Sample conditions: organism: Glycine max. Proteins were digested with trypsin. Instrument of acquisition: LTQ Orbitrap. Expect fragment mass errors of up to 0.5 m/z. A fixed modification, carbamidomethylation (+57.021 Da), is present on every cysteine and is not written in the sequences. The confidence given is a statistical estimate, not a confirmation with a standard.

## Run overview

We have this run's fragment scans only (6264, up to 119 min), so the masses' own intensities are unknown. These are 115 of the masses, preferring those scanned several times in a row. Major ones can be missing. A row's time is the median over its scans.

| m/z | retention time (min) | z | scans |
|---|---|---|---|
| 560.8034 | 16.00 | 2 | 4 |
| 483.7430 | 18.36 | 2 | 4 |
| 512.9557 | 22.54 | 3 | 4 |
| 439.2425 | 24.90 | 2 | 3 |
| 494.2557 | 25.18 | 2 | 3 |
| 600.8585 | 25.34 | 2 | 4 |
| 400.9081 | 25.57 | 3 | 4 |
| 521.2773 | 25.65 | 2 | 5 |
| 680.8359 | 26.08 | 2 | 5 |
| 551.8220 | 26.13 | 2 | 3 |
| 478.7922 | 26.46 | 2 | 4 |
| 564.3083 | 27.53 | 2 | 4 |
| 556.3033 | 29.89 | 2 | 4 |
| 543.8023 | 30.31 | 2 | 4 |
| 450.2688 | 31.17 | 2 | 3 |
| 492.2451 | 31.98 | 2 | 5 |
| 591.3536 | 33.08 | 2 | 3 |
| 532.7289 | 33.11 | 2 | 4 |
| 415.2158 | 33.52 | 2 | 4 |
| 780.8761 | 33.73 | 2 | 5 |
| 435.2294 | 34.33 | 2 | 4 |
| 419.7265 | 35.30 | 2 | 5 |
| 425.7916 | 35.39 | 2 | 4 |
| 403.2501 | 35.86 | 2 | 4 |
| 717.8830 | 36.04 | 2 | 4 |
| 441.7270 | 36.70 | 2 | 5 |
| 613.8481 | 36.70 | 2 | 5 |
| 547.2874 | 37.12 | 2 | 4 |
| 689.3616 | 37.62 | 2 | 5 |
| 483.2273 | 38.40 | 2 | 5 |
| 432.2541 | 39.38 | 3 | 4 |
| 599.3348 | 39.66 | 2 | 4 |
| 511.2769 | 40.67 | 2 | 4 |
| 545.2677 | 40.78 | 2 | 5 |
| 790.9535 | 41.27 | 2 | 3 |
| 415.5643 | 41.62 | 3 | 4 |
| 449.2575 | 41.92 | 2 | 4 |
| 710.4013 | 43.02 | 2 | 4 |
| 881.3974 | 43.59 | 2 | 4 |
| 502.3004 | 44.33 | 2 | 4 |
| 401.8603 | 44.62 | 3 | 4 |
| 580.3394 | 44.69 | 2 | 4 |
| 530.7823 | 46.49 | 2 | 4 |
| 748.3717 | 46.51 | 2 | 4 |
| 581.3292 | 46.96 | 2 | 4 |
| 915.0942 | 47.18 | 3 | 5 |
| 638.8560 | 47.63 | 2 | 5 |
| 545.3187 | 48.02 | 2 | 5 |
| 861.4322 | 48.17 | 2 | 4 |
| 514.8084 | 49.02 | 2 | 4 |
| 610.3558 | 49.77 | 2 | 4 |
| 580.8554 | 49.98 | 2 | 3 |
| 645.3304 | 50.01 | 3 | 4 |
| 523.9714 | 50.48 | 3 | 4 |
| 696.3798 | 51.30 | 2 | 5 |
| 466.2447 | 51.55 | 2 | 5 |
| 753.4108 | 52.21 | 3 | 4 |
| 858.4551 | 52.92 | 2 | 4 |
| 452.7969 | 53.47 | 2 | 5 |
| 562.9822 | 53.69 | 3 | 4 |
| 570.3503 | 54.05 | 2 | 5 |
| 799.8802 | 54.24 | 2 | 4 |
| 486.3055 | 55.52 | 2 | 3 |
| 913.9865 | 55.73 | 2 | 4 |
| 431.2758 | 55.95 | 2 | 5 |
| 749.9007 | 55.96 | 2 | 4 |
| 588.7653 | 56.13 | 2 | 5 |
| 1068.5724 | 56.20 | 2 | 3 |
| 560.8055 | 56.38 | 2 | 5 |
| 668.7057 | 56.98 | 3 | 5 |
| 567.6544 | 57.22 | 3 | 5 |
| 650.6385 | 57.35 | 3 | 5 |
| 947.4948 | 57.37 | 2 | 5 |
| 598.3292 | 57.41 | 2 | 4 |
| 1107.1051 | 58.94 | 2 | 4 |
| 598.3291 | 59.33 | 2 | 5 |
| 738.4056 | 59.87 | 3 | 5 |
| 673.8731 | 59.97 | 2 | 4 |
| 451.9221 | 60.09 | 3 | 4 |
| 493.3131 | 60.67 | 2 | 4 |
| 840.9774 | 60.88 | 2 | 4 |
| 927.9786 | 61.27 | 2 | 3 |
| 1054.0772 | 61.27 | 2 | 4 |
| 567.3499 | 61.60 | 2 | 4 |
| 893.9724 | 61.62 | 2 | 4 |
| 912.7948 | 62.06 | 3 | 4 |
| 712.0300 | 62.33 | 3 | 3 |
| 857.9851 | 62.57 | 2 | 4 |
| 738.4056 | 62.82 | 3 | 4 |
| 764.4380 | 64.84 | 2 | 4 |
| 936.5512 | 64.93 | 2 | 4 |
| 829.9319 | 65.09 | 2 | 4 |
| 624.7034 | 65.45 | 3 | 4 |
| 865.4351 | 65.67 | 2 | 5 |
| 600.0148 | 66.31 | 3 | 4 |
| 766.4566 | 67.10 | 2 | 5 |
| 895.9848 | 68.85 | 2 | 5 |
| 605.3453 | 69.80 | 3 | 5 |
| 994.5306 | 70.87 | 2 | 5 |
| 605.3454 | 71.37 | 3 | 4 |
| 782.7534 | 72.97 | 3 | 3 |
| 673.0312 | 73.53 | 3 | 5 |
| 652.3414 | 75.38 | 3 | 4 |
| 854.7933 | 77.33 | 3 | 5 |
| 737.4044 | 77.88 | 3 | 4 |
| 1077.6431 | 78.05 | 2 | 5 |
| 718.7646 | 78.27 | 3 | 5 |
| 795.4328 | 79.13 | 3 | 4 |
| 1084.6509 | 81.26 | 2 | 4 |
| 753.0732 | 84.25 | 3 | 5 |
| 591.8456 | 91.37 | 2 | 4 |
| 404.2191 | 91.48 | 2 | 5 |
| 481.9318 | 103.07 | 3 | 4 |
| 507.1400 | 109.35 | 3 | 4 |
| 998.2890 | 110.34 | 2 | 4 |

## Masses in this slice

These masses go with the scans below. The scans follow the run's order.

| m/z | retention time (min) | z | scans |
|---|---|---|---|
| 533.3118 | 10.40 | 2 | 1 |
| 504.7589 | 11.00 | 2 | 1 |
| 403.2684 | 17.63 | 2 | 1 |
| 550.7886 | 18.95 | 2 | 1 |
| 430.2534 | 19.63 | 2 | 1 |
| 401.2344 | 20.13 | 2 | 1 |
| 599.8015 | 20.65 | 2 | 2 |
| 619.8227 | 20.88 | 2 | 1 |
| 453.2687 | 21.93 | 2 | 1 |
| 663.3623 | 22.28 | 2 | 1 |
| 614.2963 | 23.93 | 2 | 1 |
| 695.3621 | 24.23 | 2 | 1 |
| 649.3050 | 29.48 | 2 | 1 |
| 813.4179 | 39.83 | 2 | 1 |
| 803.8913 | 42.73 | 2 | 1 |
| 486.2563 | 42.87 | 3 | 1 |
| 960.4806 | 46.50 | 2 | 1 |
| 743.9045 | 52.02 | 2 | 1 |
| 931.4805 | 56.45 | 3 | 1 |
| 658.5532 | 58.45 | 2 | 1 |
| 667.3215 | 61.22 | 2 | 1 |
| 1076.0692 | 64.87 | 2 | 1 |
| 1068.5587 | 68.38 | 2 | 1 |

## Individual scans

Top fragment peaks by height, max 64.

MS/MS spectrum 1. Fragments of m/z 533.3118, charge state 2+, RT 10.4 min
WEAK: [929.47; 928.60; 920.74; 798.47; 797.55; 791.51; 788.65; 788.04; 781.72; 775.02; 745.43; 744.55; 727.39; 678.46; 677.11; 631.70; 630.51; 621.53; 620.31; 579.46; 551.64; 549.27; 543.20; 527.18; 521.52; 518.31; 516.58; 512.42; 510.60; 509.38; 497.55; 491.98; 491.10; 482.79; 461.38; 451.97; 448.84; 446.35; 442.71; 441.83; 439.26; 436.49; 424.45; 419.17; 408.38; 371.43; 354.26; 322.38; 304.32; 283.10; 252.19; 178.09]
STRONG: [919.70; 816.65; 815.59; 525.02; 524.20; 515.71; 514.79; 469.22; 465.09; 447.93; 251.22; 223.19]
Best match: HIANIAGNKK, almost certain
Identified fragments: y(4)+ at 446.35, y(6)+ +IA at 630.51, y(7)+ +N at 744.55, y(8)+ +A at 815.59, y(9)+ +I at 928.60, y(9)++ at 465.09, b(2)+ +HI at 251.22, b(3)+ +A at 322.38, b(6)+ +NIA at 620.31, b(8)+ +GN at 791.51, b(9)+ +K at 919.70, y(3)-H2O+ at 371.43, y(8)-H2O+ at 797.55, b(3)-H2O+ at 304.32, a(2)+ at 223.19, p-H2O++ at 524.20, y(7)+ iso1 at 745.43, y(8)+ iso1 at 816.65, b(9)+ iso1 at 920.74, y(9)+ iso1 at 929.47

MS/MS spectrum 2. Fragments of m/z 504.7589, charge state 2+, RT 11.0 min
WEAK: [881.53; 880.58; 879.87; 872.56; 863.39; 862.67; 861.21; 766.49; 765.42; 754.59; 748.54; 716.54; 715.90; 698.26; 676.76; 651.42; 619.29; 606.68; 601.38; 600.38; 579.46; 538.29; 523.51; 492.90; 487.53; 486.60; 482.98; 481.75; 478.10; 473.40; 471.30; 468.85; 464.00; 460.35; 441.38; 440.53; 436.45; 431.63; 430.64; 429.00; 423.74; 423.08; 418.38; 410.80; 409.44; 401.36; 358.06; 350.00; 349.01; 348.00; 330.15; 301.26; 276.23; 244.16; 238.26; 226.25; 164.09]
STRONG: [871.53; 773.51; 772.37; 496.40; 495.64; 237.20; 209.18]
Best match: HVGDEINPK, almost certain
Identified fragments: y(2)+ +PK at 244.16, y(4)+ +IN at 471.30, y(5)+ +E at 600.38, y(7)+ +GD at 772.37, y(8)+ +V at 871.53, b(2)+ +HV at 237.20, b(5)+ +GDE at 538.29, b(6)+ +I at 651.42, b(7)+ +N at 765.42, y(2)-H2O+ at 226.25, b(3)-H2O+ at 276.23, a(2)+ at 209.18, p-H2O++ at 495.64, y(5)+ iso1 at 601.38, b(7)+ iso1 at 766.49, y(7)+ iso1 at 773.51, y(8)+ iso1 at 872.56

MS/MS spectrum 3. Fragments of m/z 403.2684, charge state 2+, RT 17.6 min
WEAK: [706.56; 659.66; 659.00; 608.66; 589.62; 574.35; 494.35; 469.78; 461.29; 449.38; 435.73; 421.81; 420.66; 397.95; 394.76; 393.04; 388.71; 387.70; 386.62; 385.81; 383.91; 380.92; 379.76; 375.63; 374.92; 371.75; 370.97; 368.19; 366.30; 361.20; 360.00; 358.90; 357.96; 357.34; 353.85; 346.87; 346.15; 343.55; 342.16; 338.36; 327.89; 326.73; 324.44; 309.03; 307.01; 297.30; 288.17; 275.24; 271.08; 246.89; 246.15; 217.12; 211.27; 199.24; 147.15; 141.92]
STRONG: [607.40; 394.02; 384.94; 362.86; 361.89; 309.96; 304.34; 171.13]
Best match: VVLHPIK, more likely than not; VVLHPLK, less likely
These differ only by I and L, which have the same mass.
Identified fragments for the first candidate: y(1)+ +K at 147.15, y(3)+ +PI at 357.34, y(4)+ +H at 494.35, y(5)+ +L at 607.40, y(5)++ at 304.34, y(6)+ +V at 706.56, y(6)++ at 353.85, b(2)+ +VV at 199.24, b(4)+ +LH at 449.38, a(2)+ at 171.13

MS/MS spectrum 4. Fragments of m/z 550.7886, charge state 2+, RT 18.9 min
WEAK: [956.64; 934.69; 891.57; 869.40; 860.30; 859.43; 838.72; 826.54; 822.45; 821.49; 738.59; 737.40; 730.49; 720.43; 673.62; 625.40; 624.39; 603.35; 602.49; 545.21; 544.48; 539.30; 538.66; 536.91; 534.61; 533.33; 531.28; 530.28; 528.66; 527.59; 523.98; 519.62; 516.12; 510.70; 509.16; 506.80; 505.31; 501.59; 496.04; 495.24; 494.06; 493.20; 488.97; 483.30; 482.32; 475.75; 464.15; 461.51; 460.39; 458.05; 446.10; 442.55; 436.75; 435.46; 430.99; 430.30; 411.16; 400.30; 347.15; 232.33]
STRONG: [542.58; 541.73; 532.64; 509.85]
Best match: QIEGAAAIDGR, almost certain
Identified fragments: y(2)+ +GR at 232.33, y(3)+ +D at 347.15, y(4)+ +I at 460.39, y(5)+ +A at 531.28, y(6)+ +A at 602.49, y(7)+ +A at 673.62, y(8)+ +G at 730.49, y(9)+ +E at 859.43, y(9)++ at 430.30, b(4)-NH3+ at 411.16, b(5)-NH3+ at 482.32, b(7)-NH3+ at 624.39, b(8)-NH3+ at 737.40, p-H2O++ at 541.73, y(4)+ iso1 at 461.51, b(5)-NH3+ iso1 at 483.30, y(6)+ iso1 at 603.35, b(7)-NH3+ iso1 at 625.40, b(8)-NH3+ iso1 at 738.59, y(9)+ iso1 at 860.30

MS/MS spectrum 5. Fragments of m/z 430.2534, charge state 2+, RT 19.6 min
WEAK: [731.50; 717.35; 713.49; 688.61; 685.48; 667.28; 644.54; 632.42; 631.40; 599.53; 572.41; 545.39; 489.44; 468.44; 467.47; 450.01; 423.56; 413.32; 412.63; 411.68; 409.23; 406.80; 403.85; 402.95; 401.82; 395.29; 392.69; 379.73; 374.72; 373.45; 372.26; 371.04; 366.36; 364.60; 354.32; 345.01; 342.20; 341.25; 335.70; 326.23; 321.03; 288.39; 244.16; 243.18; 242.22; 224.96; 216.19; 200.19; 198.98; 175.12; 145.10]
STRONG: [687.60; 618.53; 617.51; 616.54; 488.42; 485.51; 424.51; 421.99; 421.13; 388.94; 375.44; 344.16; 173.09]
Best match: TAAQISLR, almost certain
Identified fragments: y(1)+ +R at 175.12, y(2)+ +L at 288.39, y(3)+ +S at 375.44, y(4)+ +I at 488.42, y(5)+ +Q at 616.54, y(6)+ +A at 687.60, b(2)+ +TA at 173.09, b(3)+ +A at 244.16, b(4)+ +Q at 372.26, b(5)+ +I at 485.51, b(6)+ +S at 572.41, b(7)+ +L at 685.48, b(4)-H2O+ at 354.32, b(5)-NH3+ at 468.44, a(2)+ at 145.10, a(3)+ at 216.19, y(6)++ or a(4)+ at 344.16, p-H2O++ at 421.13, b(4)+ iso1 at 373.45, y(4)+ iso1 at 489.44, y(6)+ iso1 at 688.61

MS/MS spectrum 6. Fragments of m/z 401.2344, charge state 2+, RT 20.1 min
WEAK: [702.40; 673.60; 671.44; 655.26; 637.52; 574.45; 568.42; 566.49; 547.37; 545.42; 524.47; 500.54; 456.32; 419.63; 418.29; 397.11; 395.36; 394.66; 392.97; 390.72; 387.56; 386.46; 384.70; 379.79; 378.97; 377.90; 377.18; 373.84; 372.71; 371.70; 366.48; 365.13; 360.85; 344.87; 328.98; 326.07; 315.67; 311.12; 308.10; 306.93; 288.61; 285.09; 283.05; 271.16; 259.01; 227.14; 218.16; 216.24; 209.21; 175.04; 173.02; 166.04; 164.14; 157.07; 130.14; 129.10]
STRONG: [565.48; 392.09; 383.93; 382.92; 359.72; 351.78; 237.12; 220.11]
Best match: VHFALSK, highly likely
Identified fragments: y(4)+ at 418.29, y(5)+ +F at 565.48, y(6)+ +H at 702.40, y(6)++ at 351.78, b(2)+ +VH at 237.12, b(5)+ +FAL at 568.42, b(6)+ +S at 655.26, y(5)-H2O+ at 547.37, b(2)-NH3+ at 220.11, a(2)+ at 209.21, p-H2O++ at 392.09, y(5)+ iso1 at 566.49

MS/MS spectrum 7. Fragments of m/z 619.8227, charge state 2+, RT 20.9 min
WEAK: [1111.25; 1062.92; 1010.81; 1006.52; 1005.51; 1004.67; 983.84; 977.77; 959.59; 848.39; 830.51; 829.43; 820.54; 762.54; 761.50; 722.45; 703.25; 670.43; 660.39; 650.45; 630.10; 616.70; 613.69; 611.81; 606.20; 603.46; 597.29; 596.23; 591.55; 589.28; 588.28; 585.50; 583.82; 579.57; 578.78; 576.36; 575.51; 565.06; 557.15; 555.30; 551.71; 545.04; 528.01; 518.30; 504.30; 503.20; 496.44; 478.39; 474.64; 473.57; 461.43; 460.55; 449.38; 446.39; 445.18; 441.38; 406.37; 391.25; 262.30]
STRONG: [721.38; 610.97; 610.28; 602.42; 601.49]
Best match: LAAYVAATSESR, almost certain
Identified fragments: y(2)+ +SR at 262.30, y(3)+ +E at 391.25, y(4)+ +S at 478.39, y(5)+ +T at 579.57, y(6)+ +A at 650.45, y(7)+ +A at 721.38, b(5)+ at 518.30, b(6)+ +A at 589.28, b(7)+ +A at 660.39, b(8)+ +T at 761.50, b(9)+ +S at 848.39, b(10)-H2O+ at 959.59, p-H2O++ at 610.97, y(7)+ iso1 at 722.45, b(8)+ iso1 at 762.54

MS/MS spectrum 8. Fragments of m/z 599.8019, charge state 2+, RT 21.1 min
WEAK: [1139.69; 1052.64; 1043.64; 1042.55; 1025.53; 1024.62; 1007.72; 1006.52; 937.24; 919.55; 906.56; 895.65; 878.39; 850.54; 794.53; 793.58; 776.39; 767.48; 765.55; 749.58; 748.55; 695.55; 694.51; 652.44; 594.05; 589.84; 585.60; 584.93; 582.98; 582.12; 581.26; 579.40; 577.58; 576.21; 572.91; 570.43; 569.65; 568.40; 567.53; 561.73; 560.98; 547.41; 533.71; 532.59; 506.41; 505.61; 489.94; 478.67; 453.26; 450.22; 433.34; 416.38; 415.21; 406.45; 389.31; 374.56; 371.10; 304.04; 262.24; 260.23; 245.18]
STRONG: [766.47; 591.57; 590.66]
Best match: RFENFVGSSR, almost certain
Identified fragments: y(2)+ +SR at 262.24, y(4)+ +GS at 406.45, y(6)+ +FV at 652.44, y(7)+ +N at 766.47, y(8)+ +E at 895.65, y(9)+ +F at 1042.55, b(3)+ +RFE at 433.34, b(4)+ +N at 547.41, b(5)+ +F at 694.51, b(6)+ +V at 793.58, b(7)+ +G at 850.54, b(9)+ +SS at 1024.62, y(2)-NH3+ at 245.18, y(4)-NH3+ at 389.31, b(3)-NH3+ at 416.38, b(8)-H2O+ at 919.55, b(9)-H2O+ at 1006.52, a(6)+ at 765.55, p-H2O++ at 590.66, b(5)+ iso1 at 695.55, y(7)+ iso1 at 767.48, b(6)+ iso1 at 794.53, y(9)+ iso1 at 1043.64

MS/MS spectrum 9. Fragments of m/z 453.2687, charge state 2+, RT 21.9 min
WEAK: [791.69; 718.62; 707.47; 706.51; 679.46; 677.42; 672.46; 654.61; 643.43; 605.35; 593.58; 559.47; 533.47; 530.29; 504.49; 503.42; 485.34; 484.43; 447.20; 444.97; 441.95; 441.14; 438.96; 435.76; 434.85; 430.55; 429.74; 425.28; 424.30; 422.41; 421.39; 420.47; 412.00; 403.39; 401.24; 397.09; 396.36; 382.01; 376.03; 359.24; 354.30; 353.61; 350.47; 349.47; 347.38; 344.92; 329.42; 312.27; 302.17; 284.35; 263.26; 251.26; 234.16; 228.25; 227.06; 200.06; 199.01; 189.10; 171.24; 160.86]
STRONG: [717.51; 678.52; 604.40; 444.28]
Best match: STITGVISK, more likely than not
Identified fragments: y(3)+ +ISK at 347.38, y(5)+ +GV at 503.42, y(6)+ +T at 604.40, y(7)+ +I at 717.51, y(7)++ at 359.24, b(2)+ +ST at 189.10, b(3)+ +I at 302.17, b(4)+ +T at 403.39, y(5)-H2O+ at 485.34, b(2)-H2O+ at 171.24, b(3)-H2O+ at 284.35, p-H2O++ at 444.28, y(5)+ iso1 at 504.49, y(6)+ iso1 at 605.35, y(7)+ iso1 at 718.62

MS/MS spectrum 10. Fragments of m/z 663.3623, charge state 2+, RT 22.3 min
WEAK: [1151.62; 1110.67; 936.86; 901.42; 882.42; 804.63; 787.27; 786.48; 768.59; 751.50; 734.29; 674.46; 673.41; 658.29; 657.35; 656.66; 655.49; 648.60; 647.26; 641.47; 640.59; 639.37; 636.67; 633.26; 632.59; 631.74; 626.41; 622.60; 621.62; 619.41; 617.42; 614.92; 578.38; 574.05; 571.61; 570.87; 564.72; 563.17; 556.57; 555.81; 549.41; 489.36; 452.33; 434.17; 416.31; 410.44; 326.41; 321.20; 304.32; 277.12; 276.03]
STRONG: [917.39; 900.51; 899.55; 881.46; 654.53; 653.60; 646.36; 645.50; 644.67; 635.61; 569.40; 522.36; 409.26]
Best match: NTSSTTVLIPHR, almost certain
Identified fragments: y(3)+ +PHR at 409.26, y(4)+ +I at 522.36, y(5)+ +L at 635.61, y(10)+ at 1110.67, y(10)++ at 555.81, b(8)+ at 804.63, b(9)+ +I at 917.39, b(11)+ +PH at 1151.62, y(5)-H2O+ at 617.42, b(7)-H2O+ at 673.41, b(8)-H2O+ at 786.48, b(9)-H2O+ at 899.55, p-H2O++ at 654.53, y(3)+ iso1 at 410.44, y(5)+ iso1 at 636.67

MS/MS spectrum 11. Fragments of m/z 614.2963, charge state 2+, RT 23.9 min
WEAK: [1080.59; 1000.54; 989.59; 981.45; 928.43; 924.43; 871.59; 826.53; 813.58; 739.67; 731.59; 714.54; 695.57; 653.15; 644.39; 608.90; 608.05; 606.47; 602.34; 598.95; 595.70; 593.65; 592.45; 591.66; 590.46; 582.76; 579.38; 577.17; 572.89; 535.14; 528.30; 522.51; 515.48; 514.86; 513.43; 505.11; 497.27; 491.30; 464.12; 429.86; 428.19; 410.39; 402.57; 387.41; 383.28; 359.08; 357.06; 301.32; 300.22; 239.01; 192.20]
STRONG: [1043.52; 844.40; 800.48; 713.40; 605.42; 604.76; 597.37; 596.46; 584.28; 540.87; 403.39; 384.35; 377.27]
Best match: LADGASESLHVE, almost certain
Identified fragments: y(3)+ +HVE at 384.35, y(4)+ +L at 497.27, y(5)+ +S at 584.28, y(6)+ +E at 713.40, y(7)+ +S at 800.48, y(8)+ +A at 871.59, y(9)+ +G at 928.43, y(10)+ +D at 1043.52, b(3)+ +LAD at 300.22, b(5)+ +GA at 428.19, b(7)+ +SE at 644.39, b(9)+ +SL at 844.40, b(10)+ +H at 981.45, b(11)+ +V at 1080.59, b(11)++ at 540.87, b(9)-H2O+ at 826.53, p-H2O++ at 605.42, y(6)+ iso1 at 714.54

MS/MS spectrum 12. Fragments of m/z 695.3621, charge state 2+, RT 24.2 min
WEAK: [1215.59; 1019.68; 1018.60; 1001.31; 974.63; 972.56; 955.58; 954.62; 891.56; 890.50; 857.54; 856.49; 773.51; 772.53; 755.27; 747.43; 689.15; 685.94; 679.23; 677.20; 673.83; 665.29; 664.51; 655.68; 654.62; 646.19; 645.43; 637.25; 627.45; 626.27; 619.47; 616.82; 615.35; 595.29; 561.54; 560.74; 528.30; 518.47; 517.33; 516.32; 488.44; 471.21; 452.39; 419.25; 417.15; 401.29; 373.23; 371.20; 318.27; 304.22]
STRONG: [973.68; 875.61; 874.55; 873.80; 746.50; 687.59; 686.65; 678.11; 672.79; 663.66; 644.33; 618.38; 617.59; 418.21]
Best match: VGLM[+15.9949]VQQTVNER, almost certain
Identified fragments: y(2)+ +ER at 304.22, y(3)+ +N at 418.21, y(4)+ +V at 517.33, y(5)+ +T at 618.38, y(6)+ +Q at 746.50, y(7)+ +Q at 874.55, y(8)+ +V at 973.68, y(9)++ +M[+15.9949] at 560.74, y(10)++ +L at 617.59, b(4)+ at 417.15, b(5)+ +V at 516.32, b(6)+ +Q at 644.33, b(7)+ +Q at 772.53, b(9)+ +TV at 972.56, y(3)-NH3+ at 401.29, y(7)-NH3+ at 857.54, b(6)-H2O+ at 626.27, b(6)-NH3+ at 627.45, b(9)-H2O+ at 954.62, a(5)+ at 488.44, p-H2O++ at 686.65, y(3)+ iso1 at 419.25, y(4)+ iso1 at 518.47, y(5)+ iso1 at 619.47, b(6)+ iso1 at 645.43, y(6)+ iso1 at 747.43, b(7)+ iso1 at 773.51, y(7)+ iso1 at 875.61, y(8)+ iso1 at 974.63

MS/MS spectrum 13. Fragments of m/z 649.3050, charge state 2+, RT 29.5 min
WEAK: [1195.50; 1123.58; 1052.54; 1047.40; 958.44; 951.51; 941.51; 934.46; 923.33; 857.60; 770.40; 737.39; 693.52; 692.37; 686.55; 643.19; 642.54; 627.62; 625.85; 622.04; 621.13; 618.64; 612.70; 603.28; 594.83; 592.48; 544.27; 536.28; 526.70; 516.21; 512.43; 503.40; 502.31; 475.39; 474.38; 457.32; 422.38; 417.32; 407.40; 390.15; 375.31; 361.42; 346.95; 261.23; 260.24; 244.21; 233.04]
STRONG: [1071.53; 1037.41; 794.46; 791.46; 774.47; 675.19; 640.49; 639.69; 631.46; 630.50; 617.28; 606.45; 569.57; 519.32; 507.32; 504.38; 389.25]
Best match: LFNEGMVCTAR, almost certain
Identified fragments: y(4)+ at 507.32, y(5)+ +V at 606.45, y(6)+ +M at 737.39, y(7)+ +G at 794.46, y(8)+ +E at 923.33, y(9)+ +N at 1037.41, y(9)++ at 519.32, b(2)+ +LF at 261.23, b(3)+ +N at 375.31, b(4)+ +E at 504.38, b(6)+ +GM at 692.37, b(7)+ +V at 791.46, b(8)+ +C at 951.51, b(9)+ +T at 1052.54, b(10)+ +A at 1123.58, b(2)-NH3+ at 244.21, b(5)-NH3+ at 544.27, b(7)-NH3+ at 774.47, b(8)-NH3+ at 934.46, p-H2O++ at 640.49

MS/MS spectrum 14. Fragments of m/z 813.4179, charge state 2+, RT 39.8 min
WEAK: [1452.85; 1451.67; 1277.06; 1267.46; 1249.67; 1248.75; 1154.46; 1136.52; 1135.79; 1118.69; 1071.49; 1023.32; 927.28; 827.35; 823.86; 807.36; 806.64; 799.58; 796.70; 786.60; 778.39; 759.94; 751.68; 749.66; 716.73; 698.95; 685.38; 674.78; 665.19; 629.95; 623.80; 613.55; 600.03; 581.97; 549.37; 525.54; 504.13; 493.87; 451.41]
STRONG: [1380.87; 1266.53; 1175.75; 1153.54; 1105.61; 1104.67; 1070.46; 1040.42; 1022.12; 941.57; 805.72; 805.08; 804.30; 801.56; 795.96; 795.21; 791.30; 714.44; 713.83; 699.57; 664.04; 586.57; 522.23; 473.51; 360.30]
Best match: YDATAYNQIILNAR, almost certain
Identified fragments: y(3)+ +NAR at 360.30, y(4)+ +L at 473.51, y(5)+ +I at 586.57, y(6)+ +I at 699.57, y(7)+ +Q at 827.35, y(8)+ +N at 941.57, y(9)+ +Y at 1104.67, y(10)+ +A at 1175.75, y(12)++ +AT at 674.78, b(4)+ at 451.41, b(5)+ +A at 522.23, b(6)+ +Y at 685.38, b(7)+ +N at 799.58, b(8)+ +Q at 927.28, b(9)+ +I at 1040.42, b(10)+ +I at 1153.54, b(11)+ +L at 1266.53, b(12)+ +N at 1380.87, b(13)+ +A at 1451.67, b(5)-H2O+ at 504.13, b(10)-NH3+ at 1136.52, b(11)-H2O+ at 1248.75, p-H2O++ at 804.30, y(9)+ iso1 at 1105.61, b(10)+ iso1 at 1154.46, b(11)+ iso1 at 1267.46, b(13)+ iso1 at 1452.85

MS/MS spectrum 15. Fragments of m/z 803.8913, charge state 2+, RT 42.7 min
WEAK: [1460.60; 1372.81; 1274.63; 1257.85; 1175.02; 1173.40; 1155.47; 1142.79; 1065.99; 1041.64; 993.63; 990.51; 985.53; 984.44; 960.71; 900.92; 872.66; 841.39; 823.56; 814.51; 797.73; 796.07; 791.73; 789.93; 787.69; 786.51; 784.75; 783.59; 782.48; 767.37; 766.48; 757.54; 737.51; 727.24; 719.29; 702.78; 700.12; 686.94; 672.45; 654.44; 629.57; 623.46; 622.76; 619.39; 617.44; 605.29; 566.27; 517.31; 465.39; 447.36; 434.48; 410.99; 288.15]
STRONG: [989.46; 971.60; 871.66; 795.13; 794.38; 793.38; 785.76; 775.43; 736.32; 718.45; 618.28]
Best match: SFDDTGLGPVPSTWK, almost certain
Identified fragments: y(3)+ +TWK at 434.48, y(5)+ +PS at 618.28, y(7)+ +PV at 814.51, y(8)+ +G at 871.66, y(9)+ +L at 984.44, y(10)+ +G at 1041.64, y(11)+ +T at 1142.79, y(12)+ +D at 1257.85, y(12)++ at 629.57, y(13)+ +D at 1372.81, y(13)++ at 686.94, b(4)+ at 465.39, b(5)+ +T at 566.27, b(6)+ +G at 623.46, b(7)+ +L at 736.32, b(8)+ +G at 793.38, b(10)+ +PV at 989.46, b(12)+ +PS at 1173.40, b(13)+ +T at 1274.63, b(14)+ +W at 1460.60, b(4)-H2O+ at 447.36, b(6)-H2O+ at 605.29, b(7)-H2O+ at 718.45, b(8)-H2O+ at 775.43, b(10)-H2O+ at 971.60, b(12)-H2O+ at 1155.47, p-H2O++ at 795.13, y(5)+ iso1 at 619.39, b(7)-H2O+ iso1 at 719.29, b(7)+ iso1 at 737.51, y(8)+ iso1 at 872.66, y(9)+ iso1 at 985.53, b(10)+ iso1 at 990.51

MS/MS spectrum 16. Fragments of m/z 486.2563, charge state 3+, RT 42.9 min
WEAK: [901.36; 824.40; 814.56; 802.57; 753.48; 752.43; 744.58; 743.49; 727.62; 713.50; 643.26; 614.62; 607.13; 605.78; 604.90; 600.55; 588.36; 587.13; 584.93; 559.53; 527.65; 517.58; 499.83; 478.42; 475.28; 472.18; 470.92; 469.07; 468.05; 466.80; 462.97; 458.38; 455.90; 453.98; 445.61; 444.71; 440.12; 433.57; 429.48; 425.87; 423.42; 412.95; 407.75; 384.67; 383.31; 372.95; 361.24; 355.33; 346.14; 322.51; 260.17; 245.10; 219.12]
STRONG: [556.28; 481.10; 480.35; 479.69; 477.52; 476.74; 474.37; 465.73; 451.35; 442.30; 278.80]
Best match: HIDFSLTSPLGGGR, almost certain
Identified fragments: y(4)+ at 346.14, y(6)+ +PL at 556.28, y(6)++ at 278.80, y(7)+ +S at 643.26, y(7)++ at 322.51, y(9)++ +LT at 429.48, b(6)+ at 713.50, b(7)+ +T at 814.56, b(7)++ at 407.75, b(8)+ +S at 901.36, b(8)++ at 451.35, b(9)++ +P at 499.83, b(11)++ +LG at 584.93, b(8)-H2O++ or y(5)-NH3+ at 442.30, p-H2O+++ at 480.35

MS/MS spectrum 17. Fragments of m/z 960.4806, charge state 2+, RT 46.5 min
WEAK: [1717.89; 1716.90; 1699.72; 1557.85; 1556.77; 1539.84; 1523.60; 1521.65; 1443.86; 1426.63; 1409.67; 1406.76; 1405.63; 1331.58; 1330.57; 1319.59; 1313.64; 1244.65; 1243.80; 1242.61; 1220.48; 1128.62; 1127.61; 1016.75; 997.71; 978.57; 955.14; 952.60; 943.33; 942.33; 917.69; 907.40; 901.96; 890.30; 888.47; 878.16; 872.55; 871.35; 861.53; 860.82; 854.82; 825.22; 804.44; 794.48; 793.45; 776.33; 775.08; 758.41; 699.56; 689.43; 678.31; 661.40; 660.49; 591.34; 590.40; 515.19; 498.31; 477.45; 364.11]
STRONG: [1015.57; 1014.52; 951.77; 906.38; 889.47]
Best match: SLANEYDIPNNVLLCGK, almost certain
Identified fragments: y(3)+ +CGK at 364.11, y(5)+ +LL at 590.40, y(6)+ +V at 689.43, y(9)+ +PNN at 1014.52, y(10)+ +I at 1127.61, y(11)+ +D at 1242.61, y(12)+ +Y at 1405.63, y(15)++ +ANE at 860.82, b(5)+ at 515.19, b(6)+ +Y at 678.31, b(7)+ +D at 793.45, b(8)+ +I at 906.38, b(12)+ at 1330.57, b(13)+ +L at 1443.86, b(14)+ +L at 1556.77, b(15)+ +C at 1716.90, b(7)-NH3+ at 776.33, b(8)-H2O+ at 888.47, b(8)-NH3+ at 889.47, b(12)-NH3+ at 1313.64, b(13)-NH3+ at 1426.63, b(14)-NH3+ at 1539.84, p-H2O++ at 951.77, y(5)+ iso1 at 591.34, b(7)+ iso1 at 794.48, b(8)-NH3+ iso1 at 890.30, b(8)+ iso1 at 907.40, y(9)+ iso1 at 1015.57, y(10)+ iso1 at 1128.62, y(11)+ iso1 at 1243.80, y(12)+ iso1 at 1406.76, b(14)+ iso1 at 1557.85, b(15)+ iso1 at 1717.89

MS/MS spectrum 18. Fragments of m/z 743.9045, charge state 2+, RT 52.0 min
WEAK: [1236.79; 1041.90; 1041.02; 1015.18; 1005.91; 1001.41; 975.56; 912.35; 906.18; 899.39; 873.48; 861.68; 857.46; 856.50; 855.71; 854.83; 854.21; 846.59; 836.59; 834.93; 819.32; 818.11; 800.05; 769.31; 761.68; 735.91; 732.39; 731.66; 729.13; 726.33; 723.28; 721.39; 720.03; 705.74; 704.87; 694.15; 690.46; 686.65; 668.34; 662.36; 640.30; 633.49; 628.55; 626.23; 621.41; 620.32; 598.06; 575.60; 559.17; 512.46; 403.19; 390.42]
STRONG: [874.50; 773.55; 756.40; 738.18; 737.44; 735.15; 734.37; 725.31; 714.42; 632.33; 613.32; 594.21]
Best match: ALDVLNFTPLNNR, almost certain
Identified fragments: y(3)+ +NNR at 403.19, y(5)+ +PL at 613.32, y(6)+ +T at 714.42, y(7)+ +F at 861.68, y(8)+ +N at 975.56, b(5)+ at 512.46, b(6)+ +N at 626.23, b(7)+ +F at 773.55, b(8)+ +T at 874.50, b(7)-NH3+ at 756.40, b(8)-H2O+ at 856.50, b(8)-NH3+ at 857.46, p-H2O++ at 735.15

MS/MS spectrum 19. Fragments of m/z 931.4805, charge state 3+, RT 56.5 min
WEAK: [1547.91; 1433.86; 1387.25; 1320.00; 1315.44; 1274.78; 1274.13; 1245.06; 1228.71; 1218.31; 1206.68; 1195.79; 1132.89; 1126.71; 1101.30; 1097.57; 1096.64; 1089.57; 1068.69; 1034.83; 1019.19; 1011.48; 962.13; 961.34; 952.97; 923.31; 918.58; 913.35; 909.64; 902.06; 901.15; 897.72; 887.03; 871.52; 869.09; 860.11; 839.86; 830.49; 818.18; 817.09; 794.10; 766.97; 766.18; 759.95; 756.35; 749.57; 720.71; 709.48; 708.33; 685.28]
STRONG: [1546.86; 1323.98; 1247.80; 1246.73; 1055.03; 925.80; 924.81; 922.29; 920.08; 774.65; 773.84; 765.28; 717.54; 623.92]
Best match: EGVPTAASHGLWLNIPDYDAPTQLVK, highly likely; EGAPTAVSHGLWLNIPDYDAPTQLVK, less likely
More than one sequence is compatible with the scan.
Identified fragments for the first candidate: y(8)+ at 871.52, y(11)+ +PDY at 1246.73, y(11)++ at 623.92, y(14)++ +LNI at 794.10, y(15)++ +W at 887.03, b(12)+ at 1206.68, b(14)+ +LN at 1433.86, b(14)++ at 717.54, b(15)+ +I at 1546.86, b(15)++ at 773.84, b(19)++ at 1019.19, b(24)++ at 1274.13, b(25)++ +V at 1323.98, y(11)-H2O+ at 1228.71, p-H2O+++ at 925.80, y(11)+ iso1 at 1247.80, b(15)+ iso1 at 1547.91

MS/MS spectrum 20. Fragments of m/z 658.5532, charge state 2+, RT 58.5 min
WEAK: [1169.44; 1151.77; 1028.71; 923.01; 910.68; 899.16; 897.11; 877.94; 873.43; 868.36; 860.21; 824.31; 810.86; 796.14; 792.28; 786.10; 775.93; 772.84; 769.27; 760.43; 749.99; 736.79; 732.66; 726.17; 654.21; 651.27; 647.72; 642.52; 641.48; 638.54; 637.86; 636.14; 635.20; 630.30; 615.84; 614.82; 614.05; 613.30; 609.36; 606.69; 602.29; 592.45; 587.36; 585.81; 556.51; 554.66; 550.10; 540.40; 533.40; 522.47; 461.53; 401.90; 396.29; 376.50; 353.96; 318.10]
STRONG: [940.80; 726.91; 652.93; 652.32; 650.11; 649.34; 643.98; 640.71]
Best match: no confident match

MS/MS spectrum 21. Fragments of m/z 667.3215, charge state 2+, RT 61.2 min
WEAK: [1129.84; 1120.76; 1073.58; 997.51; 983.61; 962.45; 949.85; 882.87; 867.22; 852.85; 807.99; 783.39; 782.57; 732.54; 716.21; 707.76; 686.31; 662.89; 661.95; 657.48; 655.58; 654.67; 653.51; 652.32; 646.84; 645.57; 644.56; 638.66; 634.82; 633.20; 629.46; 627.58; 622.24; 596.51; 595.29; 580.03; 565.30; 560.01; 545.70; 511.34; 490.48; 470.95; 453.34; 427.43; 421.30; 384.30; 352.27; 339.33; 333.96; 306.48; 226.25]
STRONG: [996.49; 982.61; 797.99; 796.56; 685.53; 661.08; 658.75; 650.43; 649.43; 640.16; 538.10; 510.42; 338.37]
Best match: FGFWFPVDYR, almost certain
Identified fragments: y(2)+ +YR at 338.37, y(3)+ +D at 453.34, y(5)+ +PV at 649.43, y(6)+ +F at 796.56, y(7)+ +W at 982.61, y(8)++ +F at 565.30, b(3)+ +FGF at 352.27, b(4)+ +W at 538.10, b(5)+ +F at 685.53, b(6)+ +P at 782.57, b(8)+ +VD at 996.49, a(4)+ at 510.42, a(5)+ at 657.48, p-H2O++ at 658.75, y(5)+ iso1 at 650.43, y(7)+ iso1 at 983.61, b(8)+ iso1 at 997.51

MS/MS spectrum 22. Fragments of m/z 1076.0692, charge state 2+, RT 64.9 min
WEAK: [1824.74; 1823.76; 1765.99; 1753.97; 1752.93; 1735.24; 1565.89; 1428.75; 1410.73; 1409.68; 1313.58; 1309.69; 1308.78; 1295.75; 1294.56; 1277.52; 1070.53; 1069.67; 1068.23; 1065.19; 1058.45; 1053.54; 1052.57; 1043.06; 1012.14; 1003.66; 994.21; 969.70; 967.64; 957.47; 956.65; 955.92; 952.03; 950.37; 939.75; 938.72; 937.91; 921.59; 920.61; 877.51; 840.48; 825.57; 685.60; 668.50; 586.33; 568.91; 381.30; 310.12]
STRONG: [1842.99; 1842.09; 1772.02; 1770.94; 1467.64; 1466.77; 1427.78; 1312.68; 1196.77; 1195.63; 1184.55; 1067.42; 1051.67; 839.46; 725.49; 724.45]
Best match: VNTASIVGTLIDQDPFVAYK, almost certain
Identified fragments: y(2)+ +YK at 310.12, y(3)+ +A at 381.30, y(7)+ at 839.46, y(8)+ +Q at 967.64, y(10)+ +ID at 1195.63, y(11)+ +L at 1308.78, y(13)+ +GT at 1466.77, y(14)+ +V at 1565.89, y(16)+ +SI at 1765.99, y(18)++ +TA at 969.70, b(6)+ at 586.33, b(7)+ +V at 685.60, b(10)+ +GTL at 956.65, b(11)+ +I at 1069.67, b(12)+ +D at 1184.55, b(13)+ +Q at 1312.68, b(14)+ +D at 1427.78, b(17)+ +PFV at 1770.94, b(18)+ +A at 1842.09, b(7)-NH3+ at 668.50, b(9)-H2O+ at 825.57, b(11)-H2O+ at 1051.67, b(13)-NH3+ at 1295.75, b(17)-H2O+ at 1752.93, b(17)-NH3+ at 1753.97, y(6)+ or b(8)-H2O+ at 724.45, p-H2O++ at 1067.42, y(7)+ iso1 at 840.48, b(10)+ iso1 at 957.47, b(11)-H2O+ iso1 at 1052.57, b(11)+ iso1 at 1070.53, y(10)+ iso1 at 1196.77, y(11)+ iso1 at 1309.69, b(13)+ iso1 at 1313.58, b(14)+ iso1 at 1428.75, y(13)+ iso1 at 1467.64, b(17)+ iso1 at 1772.02, b(18)+ iso1 at 1842.99

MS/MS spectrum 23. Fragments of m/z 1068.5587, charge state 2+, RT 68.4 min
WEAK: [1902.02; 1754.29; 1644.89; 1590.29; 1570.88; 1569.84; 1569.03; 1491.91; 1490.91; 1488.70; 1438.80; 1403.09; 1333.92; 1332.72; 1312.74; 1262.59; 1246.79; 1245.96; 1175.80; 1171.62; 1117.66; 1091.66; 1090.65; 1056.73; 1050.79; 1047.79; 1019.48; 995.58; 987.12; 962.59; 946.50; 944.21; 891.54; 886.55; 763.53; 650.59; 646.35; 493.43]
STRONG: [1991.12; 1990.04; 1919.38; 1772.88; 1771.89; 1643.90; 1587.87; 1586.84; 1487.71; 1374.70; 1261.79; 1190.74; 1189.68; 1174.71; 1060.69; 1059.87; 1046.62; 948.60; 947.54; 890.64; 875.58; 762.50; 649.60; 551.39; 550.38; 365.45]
Best match: GENVFVSAASGAVGQLVGQFAK, almost certain
Identified fragments: y(3)+ +FAK at 365.45, y(4)+ +Q at 493.43, y(5)+ +G at 550.38, y(6)+ +V at 649.60, y(7)+ +L at 762.50, y(8)+ +Q at 890.64, y(9)+ +G at 947.54, y(10)+ +V at 1046.62, y(11)+ +A at 1117.66, y(12)+ +G at 1174.71, y(13)+ +S at 1261.79, y(14)+ +A at 1332.72, y(16)+ +SA at 1490.91, b(6)+ at 646.35, b(9)+ +SAA at 875.58, b(10)+ +S at 962.59, b(11)+ +G at 1019.48, b(12)+ +A at 1090.65, b(13)+ +V at 1189.68, b(14)+ +G at 1246.79, b(15)+ +Q at 1374.70, b(16)+ +L at 1487.71, b(17)+ +V at 1586.84, b(18)+ +G at 1643.90, b(19)+ +Q at 1771.89, b(21)+ +FA at 1990.04, b(13)-H2O+ at 1171.62, b(17)-H2O+ at 1569.03, b(17)-NH3+ at 1569.84, b(20)-NH3+ at 1902.02, p-H2O++ at 1059.87, y(5)+ iso1 at 551.39, y(6)+ iso1 at 650.59, y(7)+ iso1 at 763.53, y(8)+ iso1 at 891.54, y(9)+ iso1 at 948.60, y(10)+ iso1 at 1047.79, b(12)+ iso1 at 1091.66, y(12)+ iso1 at 1175.80, b(13)+ iso1 at 1190.74, y(13)+ iso1 at 1262.59, y(14)+ iso1 at 1333.92, b(16)+ iso1 at 1488.70, y(16)+ iso1 at 1491.91, b(17)-NH3+ iso1 at 1570.88, b(17)+ iso1 at 1587.87, b(18)+ iso1 at 1644.89, b(19)+ iso1 at 1772.88, b(21)+ iso1 at 1991.12

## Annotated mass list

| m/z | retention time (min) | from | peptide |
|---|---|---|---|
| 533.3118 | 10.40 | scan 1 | HIANIAGNKK |
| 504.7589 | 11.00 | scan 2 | HVGDEINPK |
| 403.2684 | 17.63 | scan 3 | VVLHPIK (I or L uncertain) |
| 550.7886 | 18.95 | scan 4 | QIEGAAAIDGR |
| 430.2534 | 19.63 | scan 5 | TAAQISLR |
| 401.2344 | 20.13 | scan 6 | VHFALSK |
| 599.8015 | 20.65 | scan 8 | RFENFVGSSR |
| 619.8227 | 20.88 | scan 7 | LAAYVAATSESR |
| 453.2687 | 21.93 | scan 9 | STITGVISK (uncertain) |
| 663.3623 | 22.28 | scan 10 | NTSSTTVLIPHR |
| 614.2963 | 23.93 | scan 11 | LADGASESLHVE |
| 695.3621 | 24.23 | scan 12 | VGLM[+15.9949]VQQTVNER |
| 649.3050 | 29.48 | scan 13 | LFNEGMVCTAR |
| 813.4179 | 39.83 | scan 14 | YDATAYNQIILNAR |
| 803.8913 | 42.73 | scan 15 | SFDDTGLGPVPSTWK |
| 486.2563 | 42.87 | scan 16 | HIDFSLTSPLGGGR |
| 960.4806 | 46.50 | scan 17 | SLANEYDIPNNVLLCGK |
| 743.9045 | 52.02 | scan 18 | ALDVLNFTPLNNR |
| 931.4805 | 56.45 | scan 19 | EGVPTAASHGLWLNIPDYDAPTQLVK |
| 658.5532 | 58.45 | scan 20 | unknown |
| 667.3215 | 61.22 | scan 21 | FGFWFPVDYR |
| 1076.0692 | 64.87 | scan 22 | VNTASIVGTLIDQDPFVAYK |
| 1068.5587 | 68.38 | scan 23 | GENVFVSAASGAVGQLVGQFAK |